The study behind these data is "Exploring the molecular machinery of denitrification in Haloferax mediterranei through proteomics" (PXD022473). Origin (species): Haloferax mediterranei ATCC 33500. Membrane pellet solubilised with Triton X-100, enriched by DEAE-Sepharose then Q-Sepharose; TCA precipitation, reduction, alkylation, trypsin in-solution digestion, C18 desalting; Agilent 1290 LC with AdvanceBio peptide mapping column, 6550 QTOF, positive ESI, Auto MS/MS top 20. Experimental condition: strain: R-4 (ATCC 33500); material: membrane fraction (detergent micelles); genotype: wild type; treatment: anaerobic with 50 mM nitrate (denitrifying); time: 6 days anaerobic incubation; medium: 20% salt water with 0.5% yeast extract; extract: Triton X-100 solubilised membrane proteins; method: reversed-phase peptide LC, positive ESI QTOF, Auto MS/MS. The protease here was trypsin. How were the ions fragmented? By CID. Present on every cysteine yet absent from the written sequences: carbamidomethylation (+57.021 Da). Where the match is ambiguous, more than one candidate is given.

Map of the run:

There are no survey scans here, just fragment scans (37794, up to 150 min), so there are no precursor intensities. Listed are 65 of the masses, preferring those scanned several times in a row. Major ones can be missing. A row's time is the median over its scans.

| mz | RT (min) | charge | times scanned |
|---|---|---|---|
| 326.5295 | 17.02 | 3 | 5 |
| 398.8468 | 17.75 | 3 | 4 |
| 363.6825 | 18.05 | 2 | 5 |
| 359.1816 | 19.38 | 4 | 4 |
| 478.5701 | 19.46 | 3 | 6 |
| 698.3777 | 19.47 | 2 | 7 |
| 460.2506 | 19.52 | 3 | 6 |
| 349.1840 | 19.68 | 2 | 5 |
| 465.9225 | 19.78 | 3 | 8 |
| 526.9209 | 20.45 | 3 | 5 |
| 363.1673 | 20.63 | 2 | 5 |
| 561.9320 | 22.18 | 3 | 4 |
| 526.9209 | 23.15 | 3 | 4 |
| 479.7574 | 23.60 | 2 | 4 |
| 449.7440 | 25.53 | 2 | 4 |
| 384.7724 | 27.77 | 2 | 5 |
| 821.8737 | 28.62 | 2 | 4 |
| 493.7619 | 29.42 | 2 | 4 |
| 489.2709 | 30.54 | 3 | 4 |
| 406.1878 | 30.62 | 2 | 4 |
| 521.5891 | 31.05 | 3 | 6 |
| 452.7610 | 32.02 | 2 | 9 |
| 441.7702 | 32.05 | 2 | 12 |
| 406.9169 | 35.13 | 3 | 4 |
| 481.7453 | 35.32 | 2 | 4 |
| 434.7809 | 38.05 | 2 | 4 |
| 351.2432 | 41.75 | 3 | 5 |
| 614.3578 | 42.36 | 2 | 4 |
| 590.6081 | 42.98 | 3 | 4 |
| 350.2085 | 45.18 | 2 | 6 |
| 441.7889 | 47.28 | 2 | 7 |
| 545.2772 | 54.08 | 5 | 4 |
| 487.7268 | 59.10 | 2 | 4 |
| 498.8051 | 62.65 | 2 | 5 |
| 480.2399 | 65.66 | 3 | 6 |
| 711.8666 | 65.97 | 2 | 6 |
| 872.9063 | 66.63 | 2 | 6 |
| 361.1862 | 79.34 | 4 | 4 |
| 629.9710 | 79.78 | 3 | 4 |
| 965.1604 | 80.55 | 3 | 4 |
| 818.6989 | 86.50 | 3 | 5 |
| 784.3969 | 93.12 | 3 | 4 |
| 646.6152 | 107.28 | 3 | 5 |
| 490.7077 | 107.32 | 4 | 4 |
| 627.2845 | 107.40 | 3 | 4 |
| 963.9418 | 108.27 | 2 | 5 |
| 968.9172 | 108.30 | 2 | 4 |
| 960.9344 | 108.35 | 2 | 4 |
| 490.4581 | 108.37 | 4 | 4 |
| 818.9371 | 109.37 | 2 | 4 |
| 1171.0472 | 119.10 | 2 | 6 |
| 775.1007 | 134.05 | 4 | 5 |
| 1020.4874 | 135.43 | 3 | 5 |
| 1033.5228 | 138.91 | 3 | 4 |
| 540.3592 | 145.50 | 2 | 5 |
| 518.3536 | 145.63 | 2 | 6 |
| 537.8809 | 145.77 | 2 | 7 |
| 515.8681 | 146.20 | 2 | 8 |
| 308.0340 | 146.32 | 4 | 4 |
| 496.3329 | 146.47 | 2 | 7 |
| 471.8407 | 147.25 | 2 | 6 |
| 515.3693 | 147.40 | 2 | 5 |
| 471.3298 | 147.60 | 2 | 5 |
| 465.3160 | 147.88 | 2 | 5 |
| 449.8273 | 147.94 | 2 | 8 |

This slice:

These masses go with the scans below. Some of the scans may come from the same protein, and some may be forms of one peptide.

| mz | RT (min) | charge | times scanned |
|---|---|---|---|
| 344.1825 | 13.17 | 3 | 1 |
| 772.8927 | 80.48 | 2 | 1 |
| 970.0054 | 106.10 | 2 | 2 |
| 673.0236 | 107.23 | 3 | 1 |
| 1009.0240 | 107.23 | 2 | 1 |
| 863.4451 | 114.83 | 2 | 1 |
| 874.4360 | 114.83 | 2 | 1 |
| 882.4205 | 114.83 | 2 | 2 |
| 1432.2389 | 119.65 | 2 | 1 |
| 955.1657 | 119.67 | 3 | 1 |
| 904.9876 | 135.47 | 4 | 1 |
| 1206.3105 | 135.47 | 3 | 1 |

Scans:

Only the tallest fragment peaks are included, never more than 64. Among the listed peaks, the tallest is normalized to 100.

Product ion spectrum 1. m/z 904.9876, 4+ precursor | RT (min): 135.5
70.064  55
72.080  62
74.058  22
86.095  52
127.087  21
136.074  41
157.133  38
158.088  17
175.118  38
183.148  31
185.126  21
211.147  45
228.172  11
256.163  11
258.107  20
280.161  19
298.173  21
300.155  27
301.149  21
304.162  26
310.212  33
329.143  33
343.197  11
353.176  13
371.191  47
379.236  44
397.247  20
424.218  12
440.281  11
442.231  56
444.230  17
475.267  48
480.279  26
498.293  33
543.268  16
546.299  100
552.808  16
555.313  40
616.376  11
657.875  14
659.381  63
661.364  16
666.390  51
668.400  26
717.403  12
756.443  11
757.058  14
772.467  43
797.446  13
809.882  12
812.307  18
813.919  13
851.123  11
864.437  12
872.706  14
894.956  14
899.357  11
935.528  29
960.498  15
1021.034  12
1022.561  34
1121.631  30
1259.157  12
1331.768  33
Assigned peaks:
ion	m/z
y1 +R	175.118
y2 +E	304.162
y3 +K[Carbamyl]	475.267
y4 +A	546.299
y5 +L	659.381
y6 +I	772.467
y7 +Y	935.528
y8 +S	1022.561
y9 +V	1121.631
y11 +PI	1331.768
y11++	666.390
b2 +AL	185.126
b3 +D	300.155
b4 +A	371.191
b5 +A	442.231
b6 +L	555.313
b7 +L	668.400
b8 +E	797.446
b9 +Y	960.498
b17++	894.956
y9-NH3++	552.808
y11-NH3++	657.875
b4-H2O	353.176
b5-H2O	424.218
a2	157.133
a4	343.197
internal-DAA	258.107
internal-K[Carbamyl]E	301.149
internal-PIV	310.212
internal-PLSV	397.247
internal-PLSVT	498.293
immonium P	70.064
immonium V	72.080
immonium L/I	86.095
immonium Y	136.074
Interpretation: ALDAALLEYGDSLGHVYPLSVTPIVSYILAK[Carbamyl]ER, high, 90%
From: A-type ATP synthase subunit C (atpC, I3R1C9)

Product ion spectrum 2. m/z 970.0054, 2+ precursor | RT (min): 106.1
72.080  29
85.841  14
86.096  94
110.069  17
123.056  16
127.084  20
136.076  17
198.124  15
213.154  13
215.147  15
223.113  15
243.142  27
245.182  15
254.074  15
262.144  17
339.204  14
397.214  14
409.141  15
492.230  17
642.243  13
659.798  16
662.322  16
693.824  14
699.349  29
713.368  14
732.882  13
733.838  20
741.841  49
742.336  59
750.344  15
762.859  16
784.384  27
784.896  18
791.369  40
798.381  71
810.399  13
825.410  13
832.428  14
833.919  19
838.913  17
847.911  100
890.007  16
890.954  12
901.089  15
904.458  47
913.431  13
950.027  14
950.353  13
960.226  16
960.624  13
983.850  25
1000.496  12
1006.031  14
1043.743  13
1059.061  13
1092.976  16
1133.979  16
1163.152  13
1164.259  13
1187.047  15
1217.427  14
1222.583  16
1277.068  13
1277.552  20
Assigned peaks:
ion	m/z
y2 +IL	245.182
b7	699.349
b14++	741.841
b15++ +L	798.381
b16++ +V	847.911
b17++ +I	904.458
b16-H2O++	838.913
immonium V	72.080
immonium L/I	86.096
b14++ 13C	742.336
Interpretation: GREAGLDPDAIEEELVIL, high, 90%
From: A-type ATP synthase subunit C (atpC, I3R1C9)

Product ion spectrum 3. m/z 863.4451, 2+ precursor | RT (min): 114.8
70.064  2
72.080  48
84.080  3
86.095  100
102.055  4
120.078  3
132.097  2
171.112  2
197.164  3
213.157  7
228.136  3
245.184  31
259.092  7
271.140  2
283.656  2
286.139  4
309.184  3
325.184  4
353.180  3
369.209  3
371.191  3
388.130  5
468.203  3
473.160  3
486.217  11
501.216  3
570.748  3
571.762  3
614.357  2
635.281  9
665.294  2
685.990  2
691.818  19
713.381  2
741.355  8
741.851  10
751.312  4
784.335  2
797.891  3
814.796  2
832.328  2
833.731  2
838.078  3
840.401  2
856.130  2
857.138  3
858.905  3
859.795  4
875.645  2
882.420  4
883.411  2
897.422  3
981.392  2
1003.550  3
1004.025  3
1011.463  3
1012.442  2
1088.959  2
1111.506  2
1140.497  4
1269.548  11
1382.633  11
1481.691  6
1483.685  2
Assigned peaks:
ion	m/z
y2 +IL	245.184
b4	371.191
b5 +D	486.217
b9	882.420
b10 +E	1011.463
b11 +E	1140.497
b12 +E	1269.548
b13 +L	1382.633
b14 +V	1481.691
b4-H2O	353.180
b5-H2O	468.203
b8-H2O	751.312
a1	102.055
internal-GL	171.112
internal-LV	213.157
internal-EE	259.092
internal-GLD	286.139
internal-IEEE	501.216
immonium P	70.064
immonium V	72.080
immonium L/I	86.095
Interpretation: EAGLDPDAIEEELVIL, very high, 99%
From: A-type ATP synthase subunit C (atpC, I3R1C9)

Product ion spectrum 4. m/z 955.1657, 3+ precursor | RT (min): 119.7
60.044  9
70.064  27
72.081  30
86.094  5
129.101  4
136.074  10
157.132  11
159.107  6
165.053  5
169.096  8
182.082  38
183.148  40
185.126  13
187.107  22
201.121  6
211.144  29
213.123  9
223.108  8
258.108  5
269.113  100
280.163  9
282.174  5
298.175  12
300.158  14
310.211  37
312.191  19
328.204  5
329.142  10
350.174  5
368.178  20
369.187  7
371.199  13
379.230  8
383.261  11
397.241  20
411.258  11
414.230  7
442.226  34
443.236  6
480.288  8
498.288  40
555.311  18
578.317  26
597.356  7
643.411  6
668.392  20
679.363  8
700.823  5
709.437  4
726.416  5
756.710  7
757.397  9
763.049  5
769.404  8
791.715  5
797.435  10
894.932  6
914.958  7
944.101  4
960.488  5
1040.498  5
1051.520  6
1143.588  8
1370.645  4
Against scan 1, this peptide measures about 753.45 Da lighter. Shared peaks include scan 1's b2, b3, b4, b5, b6, b7, b8 and b9. Shifted by that mass: that scan's y7 to 182.082 (y1 here), y8 to 269.113 (y2 here), y9 to 368.178 (y3 here), y11 to 578.317 (y5 here).
Assigned peaks:
ion	m/z
y1 +Y	182.082
y2 +S	269.113
y3 +V	368.178
y5 +PI	578.317
y6 +T	679.363
b2 +AL	185.126
b3 +D	300.158
b4 +A	371.199
b5 +A	442.226
b6 +L	555.311
b7 +L	668.392
b8 +E	797.435
b9 +Y	960.488
b17++	894.932
b22++	1143.588
y3-H2O	350.174
y14-H2O++	757.397
a2	157.132
a5	414.230
internal-SV-H2O	169.096
internal-PL-CO	183.148
internal-SV	187.107
internal-SL	201.121
internal-PL	211.144
internal-DAA	258.108
internal-PLS-H2O	280.163
internal-PLS	298.175
internal-PIV	310.211
internal-TPI	312.191
internal-PLSV	397.241
internal-VTPI	411.258
internal-PLSVT	498.288
immonium S	60.044
immonium P	70.064
immonium V	72.081
immonium L/I	86.094
immonium Y	136.074
Interpretation: ALDAALLEYGDSLGHVYPLSVTPIVSY, very high, 99%
From: A-type ATP synthase subunit C (atpC, I3R1C9)

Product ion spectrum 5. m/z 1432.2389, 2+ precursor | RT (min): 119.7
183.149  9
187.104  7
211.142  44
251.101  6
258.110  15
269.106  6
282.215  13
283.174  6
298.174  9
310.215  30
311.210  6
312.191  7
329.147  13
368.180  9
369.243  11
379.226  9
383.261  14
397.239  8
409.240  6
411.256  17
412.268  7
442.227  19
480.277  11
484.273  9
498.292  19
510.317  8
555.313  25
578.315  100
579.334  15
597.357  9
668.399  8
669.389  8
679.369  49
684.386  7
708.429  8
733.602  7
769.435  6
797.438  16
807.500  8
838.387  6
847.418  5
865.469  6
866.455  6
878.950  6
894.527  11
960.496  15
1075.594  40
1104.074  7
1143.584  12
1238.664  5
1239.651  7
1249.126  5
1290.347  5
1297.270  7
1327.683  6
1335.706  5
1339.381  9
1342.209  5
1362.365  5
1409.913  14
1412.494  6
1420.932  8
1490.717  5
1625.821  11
Same neutral mass as scan 4, in a different charge state and at about the same time. Shared peaks include scan 4's b6, b7, b8, b9, b22++, y3, y5 and y6.
Assigned peaks:
ion	m/z
y3 +VSY	368.180
y5 +PI	578.315
y6 +T	679.369
y8 +SV	865.469
y10 +PL	1075.594
y11 +Y	1238.664
y16++	866.455
b5	442.227
b6 +L	555.313
b7 +L	668.399
b8 +E	797.438
b9 +Y	960.496
b16	1625.821
b22++	1143.584
y2-H2O	251.101
b24-H2O++	1239.651
internal-PL-CO	183.149
internal-PL	211.142
internal-DAA	258.110
internal-PLS	298.174
internal-PIV	310.215
internal-TPI	312.191
internal-VTPI	411.256
internal-PLSVT	498.292
Interpretation: ALDAALLEYGDSLGHVYPLSVTPIVSY, high, 90%
From: A-type ATP synthase subunit C (atpC, I3R1C9)

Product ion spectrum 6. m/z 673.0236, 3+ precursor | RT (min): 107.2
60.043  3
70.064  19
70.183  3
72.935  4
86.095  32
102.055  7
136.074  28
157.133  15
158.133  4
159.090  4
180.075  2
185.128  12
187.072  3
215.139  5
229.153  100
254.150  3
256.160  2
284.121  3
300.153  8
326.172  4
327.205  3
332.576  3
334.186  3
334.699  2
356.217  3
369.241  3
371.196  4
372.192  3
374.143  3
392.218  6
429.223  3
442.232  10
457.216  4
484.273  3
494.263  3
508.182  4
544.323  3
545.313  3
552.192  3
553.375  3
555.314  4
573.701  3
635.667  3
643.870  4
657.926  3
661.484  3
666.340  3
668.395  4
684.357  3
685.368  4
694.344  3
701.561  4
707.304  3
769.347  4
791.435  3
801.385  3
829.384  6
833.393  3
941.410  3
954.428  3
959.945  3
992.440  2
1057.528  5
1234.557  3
Compared with scan 5, the neutral mass is about 846.41 Da lighter. Recurring here: that scan's b5, b6 and b7.
Assigned peaks:
ion	m/z
y2 +PL	229.153
y3 +Y	392.218
y6 +GHV	685.368
y10	1057.528
b2 +AL	185.128
b3 +D	300.153
b4 +A	371.196
b5 +A	442.232
b6 +L	555.314
b7 +L	668.395
a2	157.133
internal-DA	187.072
internal-LLE	356.217
internal-GHVY	457.216
immonium S	60.043
immonium P	70.064
immonium L/I	86.095
immonium E	102.055
immonium Y	136.074
Interpretation: ALDAALLEYGDSLGHVYPL, high, 90%
From: A-type ATP synthase subunit C (atpC, I3R1C9)

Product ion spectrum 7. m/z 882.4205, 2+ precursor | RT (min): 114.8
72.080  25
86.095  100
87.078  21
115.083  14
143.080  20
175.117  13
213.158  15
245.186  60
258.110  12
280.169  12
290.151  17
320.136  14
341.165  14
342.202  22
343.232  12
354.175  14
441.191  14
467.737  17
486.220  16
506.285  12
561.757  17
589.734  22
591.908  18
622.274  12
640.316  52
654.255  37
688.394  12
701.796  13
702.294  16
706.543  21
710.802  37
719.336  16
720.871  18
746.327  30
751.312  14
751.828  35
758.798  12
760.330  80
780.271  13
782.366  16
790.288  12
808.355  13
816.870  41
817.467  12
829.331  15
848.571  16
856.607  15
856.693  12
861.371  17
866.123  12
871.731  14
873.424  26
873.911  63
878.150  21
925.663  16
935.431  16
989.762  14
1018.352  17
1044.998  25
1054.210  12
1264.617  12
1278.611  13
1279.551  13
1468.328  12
Assigned peaks:
ion	m/z
y2 +IL	245.186
y11	1278.611
b3 +EAG	258.110
b5 +LD	486.220
b8-H2O	751.312
precursor-H2O++	873.424
precursor-NH3++	873.911
internal-ELV	342.202
immonium V	72.080
immonium L/I	86.095
Interpretation: EAGLDPDAIEEELVIL plus a calcium ion in place of two protons (+37.947 Da), site not determined, low, 40%
From: A-type ATP synthase subunit C (atpC, I3R1C9), if the peptide is right

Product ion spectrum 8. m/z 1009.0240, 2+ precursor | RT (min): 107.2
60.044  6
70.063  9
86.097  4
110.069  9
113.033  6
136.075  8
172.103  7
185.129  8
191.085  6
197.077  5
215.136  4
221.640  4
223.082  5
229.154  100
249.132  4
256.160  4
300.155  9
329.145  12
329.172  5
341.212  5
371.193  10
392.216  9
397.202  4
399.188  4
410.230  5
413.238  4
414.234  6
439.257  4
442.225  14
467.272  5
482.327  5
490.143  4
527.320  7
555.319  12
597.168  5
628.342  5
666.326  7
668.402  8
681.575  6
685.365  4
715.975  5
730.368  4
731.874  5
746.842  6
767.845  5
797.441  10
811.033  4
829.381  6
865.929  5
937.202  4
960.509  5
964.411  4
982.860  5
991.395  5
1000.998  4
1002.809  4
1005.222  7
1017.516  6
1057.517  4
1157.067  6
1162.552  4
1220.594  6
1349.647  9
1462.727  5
The same neutral mass as scan 6, at another charge and at about the same time. Recurring here: scan 6's b4, b5, b6, b7, y2, y3, y6 and y10.
Assigned peaks:
ion	m/z
y2 +PL	229.154
y3 +Y	392.216
y5 +HV	628.342
y6 +G	685.365
y10	1057.517
y11 +Y	1220.594
y12 +E	1349.647
y13 +L	1462.727
y13++	731.874
b2 +AL	185.129
b3 +D	300.155
b4 +A	371.193
b5 +A	442.225
b6 +L	555.319
b7 +L	668.402
b8 +E	797.441
b9 +Y	960.509
b10 +G	1017.516
y12-H2O++	666.326
a5	414.234
a6	527.320
immonium S	60.044
immonium P	70.063
immonium L/I	86.097
immonium H	110.069
immonium Y	136.075
Interpretation: ALDAALLEYGDSLGHVYPL, very high, 99%
From: A-type ATP synthase subunit C (atpC, I3R1C9)

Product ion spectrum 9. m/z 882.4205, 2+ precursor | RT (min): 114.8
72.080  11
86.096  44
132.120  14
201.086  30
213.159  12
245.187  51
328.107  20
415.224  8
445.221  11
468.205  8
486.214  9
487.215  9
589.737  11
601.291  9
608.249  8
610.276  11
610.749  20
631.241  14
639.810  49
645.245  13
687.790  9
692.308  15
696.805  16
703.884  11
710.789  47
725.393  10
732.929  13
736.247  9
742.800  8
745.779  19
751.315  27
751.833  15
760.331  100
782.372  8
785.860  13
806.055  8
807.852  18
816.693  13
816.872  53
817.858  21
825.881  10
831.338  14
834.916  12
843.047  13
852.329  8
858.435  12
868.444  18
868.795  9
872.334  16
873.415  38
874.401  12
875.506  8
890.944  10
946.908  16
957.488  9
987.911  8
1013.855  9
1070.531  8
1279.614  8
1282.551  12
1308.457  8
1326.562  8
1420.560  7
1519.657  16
Assigned peaks:
ion	m/z
y2 +IL	245.187
b2 +EA	201.086
b5 +GLD	486.214
b7 +PD[Cation:Ca]	736.247
b13	1420.560
b14 +V	1519.657
b5-H2O	468.205
precursor-H2O++	873.415
immonium V	72.080
immonium L/I	86.096
Interpretation: EAGLDPDAIEEELVIL, carrying a calcium ion in place of two protons (+37.947 Da) at an undetermined site, low, 40%
From: A-type ATP synthase subunit C (atpC, I3R1C9), if the peptide is right

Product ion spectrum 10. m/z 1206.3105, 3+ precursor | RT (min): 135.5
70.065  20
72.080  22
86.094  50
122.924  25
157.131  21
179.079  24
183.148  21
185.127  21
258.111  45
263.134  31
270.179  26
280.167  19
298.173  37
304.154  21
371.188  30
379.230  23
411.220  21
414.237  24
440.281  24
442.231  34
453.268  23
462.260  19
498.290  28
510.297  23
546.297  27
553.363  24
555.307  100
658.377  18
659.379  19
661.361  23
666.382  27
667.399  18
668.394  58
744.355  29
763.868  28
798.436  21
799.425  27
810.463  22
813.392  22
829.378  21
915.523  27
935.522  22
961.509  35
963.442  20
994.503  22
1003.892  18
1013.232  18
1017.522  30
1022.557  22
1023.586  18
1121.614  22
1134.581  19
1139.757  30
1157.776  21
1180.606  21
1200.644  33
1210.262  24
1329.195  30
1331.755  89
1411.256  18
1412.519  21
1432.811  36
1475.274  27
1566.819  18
Assigned peaks:
ion	m/z
y2 +ER	304.154
y4 +AK[Carbamyl]	546.297
y5 +L	659.379
y7 +YI	935.522
y8 +S	1022.557
y9 +V	1121.614
y11 +PI	1331.755
y11++	666.382
y12 +T	1432.811
y24++	1329.195
y26++ +EY	1475.274
b2 +AL	185.127
b4 +DA	371.188
b5 +A	442.231
b6 +L	555.307
b7 +L	668.394
b10 +EYG	1017.522
b15++	763.868
b16++ +V	813.392
b22-H2O++	1134.581
a2	157.131
precursor-NH3+++	1200.644
internal-PLS	298.173
internal-PLSVT	498.290
immonium P	70.065
immonium V	72.080
immonium L/I	86.094
Interpretation: ALDAALLEYGDSLGHVYPLSVTPIVSYILAK[Carbamyl]ER, low, 40%
From: A-type ATP synthase subunit C (atpC, I3R1C9), if the peptide is right

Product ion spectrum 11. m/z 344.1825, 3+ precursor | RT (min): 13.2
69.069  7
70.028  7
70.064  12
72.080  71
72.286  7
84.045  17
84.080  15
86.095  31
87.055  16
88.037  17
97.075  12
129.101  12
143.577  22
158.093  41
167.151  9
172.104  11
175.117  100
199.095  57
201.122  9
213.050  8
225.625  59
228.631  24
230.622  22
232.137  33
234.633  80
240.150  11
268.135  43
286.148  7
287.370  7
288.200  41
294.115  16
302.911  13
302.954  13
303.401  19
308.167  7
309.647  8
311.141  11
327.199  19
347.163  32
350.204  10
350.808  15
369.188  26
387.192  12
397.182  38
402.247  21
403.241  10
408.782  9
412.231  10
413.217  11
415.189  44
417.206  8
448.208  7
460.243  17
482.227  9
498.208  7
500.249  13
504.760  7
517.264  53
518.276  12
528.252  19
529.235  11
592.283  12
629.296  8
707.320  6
Assigned peaks:
ion	m/z
y1 +R	175.117
y2 +I	288.200
y3 +N	402.247
y4 +D	517.264
b2 +ER	286.148
b2++	143.577
b3 +E	415.189
b5 +VD	629.296
y1-NH3	158.093
y4-NH3	500.249
b2-H2O	268.135
b3-H2O	397.182
b3-H2O++	199.095
a3	387.192
immonium V	72.080
immonium L/I	86.095
immonium N	87.055
Interpretation: EREVDNIR, very high, 99%
From: A-type ATP synthase subunit C (atpC, I3R1C9)

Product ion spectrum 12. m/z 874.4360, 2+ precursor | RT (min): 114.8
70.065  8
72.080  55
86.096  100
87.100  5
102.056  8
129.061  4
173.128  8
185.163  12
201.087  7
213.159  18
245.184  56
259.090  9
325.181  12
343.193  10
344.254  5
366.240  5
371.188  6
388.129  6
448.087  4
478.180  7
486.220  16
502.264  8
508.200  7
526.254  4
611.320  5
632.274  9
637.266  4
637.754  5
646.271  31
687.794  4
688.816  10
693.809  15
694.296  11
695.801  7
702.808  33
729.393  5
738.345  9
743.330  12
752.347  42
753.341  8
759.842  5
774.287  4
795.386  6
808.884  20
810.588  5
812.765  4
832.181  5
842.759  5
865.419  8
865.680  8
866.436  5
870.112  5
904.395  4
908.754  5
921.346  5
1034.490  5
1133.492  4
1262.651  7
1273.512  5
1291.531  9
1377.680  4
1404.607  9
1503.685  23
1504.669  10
Assigned peaks:
ion	m/z
y2 +IL	245.184
y3 +V	344.254
y11	1262.651
y12 +D	1377.680
b2 +EA	201.087
b5 +GLD	486.220
b12	1291.531
b13 +L	1404.607
b14 +V	1503.685
b12-H2O	1273.512
a1	102.056
internal-LV-CO	185.163
internal-LV	213.159
internal-EE	259.090
internal-PDAIE	526.254
immonium P	70.065
immonium V	72.080
immonium L/I	86.096
immonium L/I 13C	87.100
Interpretation: EAGLDPDAIEEELVIL plus a sodium ion in place of a proton (+21.982 Da), site not determined, low, 40%
From: A-type ATP synthase subunit C (atpC, I3R1C9), if the peptide is right

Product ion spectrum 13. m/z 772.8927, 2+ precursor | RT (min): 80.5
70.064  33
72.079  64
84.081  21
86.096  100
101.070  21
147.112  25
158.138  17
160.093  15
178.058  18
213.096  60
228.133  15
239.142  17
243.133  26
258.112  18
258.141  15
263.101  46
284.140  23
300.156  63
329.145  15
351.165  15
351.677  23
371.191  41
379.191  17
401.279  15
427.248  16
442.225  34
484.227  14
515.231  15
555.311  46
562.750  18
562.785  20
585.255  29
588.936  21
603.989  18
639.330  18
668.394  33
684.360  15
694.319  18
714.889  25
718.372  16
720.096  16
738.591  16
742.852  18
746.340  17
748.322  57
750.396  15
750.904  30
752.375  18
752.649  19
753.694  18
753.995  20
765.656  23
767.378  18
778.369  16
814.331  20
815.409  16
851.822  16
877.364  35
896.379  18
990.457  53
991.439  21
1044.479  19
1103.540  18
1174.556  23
Relative to scan 8, this peptide measures about 472.26 Da lighter. Recurring here: scan 8's b3, b4, b5, b6 and b7. Shifted by that mass: scan 8's y6 to 213.096 (y2 here), y10 to 585.255 (y6 here), y11 to 748.322 (y7 here), y12 to 877.364 (y8 here), y13 to 990.457 (y9 here).
Assigned peaks:
ion	m/z
y2 +GH	213.096
y6	585.255
y7 +Y	748.322
y8 +E	877.364
y9 +L	990.457
y10 +L	1103.540
y11 +A	1174.556
b3 +ALD	300.156
b4 +A	371.191
b5 +A	442.225
b6 +L	555.311
b7 +L	668.394
immonium L/I	86.096
Interpretation: ALDAALLEYGDSLGH, high, 90%
From: A-type ATP synthase subunit C (atpC, I3R1C9)

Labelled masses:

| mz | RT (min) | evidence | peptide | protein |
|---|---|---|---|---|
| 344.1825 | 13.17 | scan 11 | EREVDNIR | atpC |
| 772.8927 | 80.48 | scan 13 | ALDAALLEYGDSLGH | atpC |
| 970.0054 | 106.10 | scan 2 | GREAGLDPDAIEEELVIL | atpC |
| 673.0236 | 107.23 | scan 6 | ALDAALLEYGDSLGHVYPL | atpC |
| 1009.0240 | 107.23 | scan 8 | ALDAALLEYGDSLGHVYPL | atpC |
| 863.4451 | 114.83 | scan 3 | EAGLDPDAIEEELVIL | atpC |
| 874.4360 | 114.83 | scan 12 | EAGLDPDAIEEELVIL with a sodium ion in place of a proton (+21.982 Da) (unlocalised) (only a guess) | atpC, if the peptide is right |
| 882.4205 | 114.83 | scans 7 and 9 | EAGLDPDAIEEELVIL with a calcium ion in place of two protons (+37.947 Da) (unlocalised) (only a guess) | atpC, if the peptide is right |
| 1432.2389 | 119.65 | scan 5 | ALDAALLEYGDSLGHVYPLSVTPIVSY | atpC |
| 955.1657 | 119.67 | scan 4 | ALDAALLEYGDSLGHVYPLSVTPIVSY | atpC |
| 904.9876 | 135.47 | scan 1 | ALDAALLEYGDSLGHVYPLSVTPIVSYILAK[Carbamyl]ER | atpC |
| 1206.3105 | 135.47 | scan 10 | ALDAALLEYGDSLGHVYPLSVTPIVSYILAK[Carbamyl]ER (only a guess) | atpC, if the peptide is right |

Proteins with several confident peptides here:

- Scans 1, 2, 3, 4, 5, 6, 8, 11 and 13: 7 peptides of A-type ATP synthase subunit C (atpC, I3R1C9). These scans cover residues 288-326 and 331-348 of its 348 residues. Scans 7, 9, 10 and 12 may belong here too.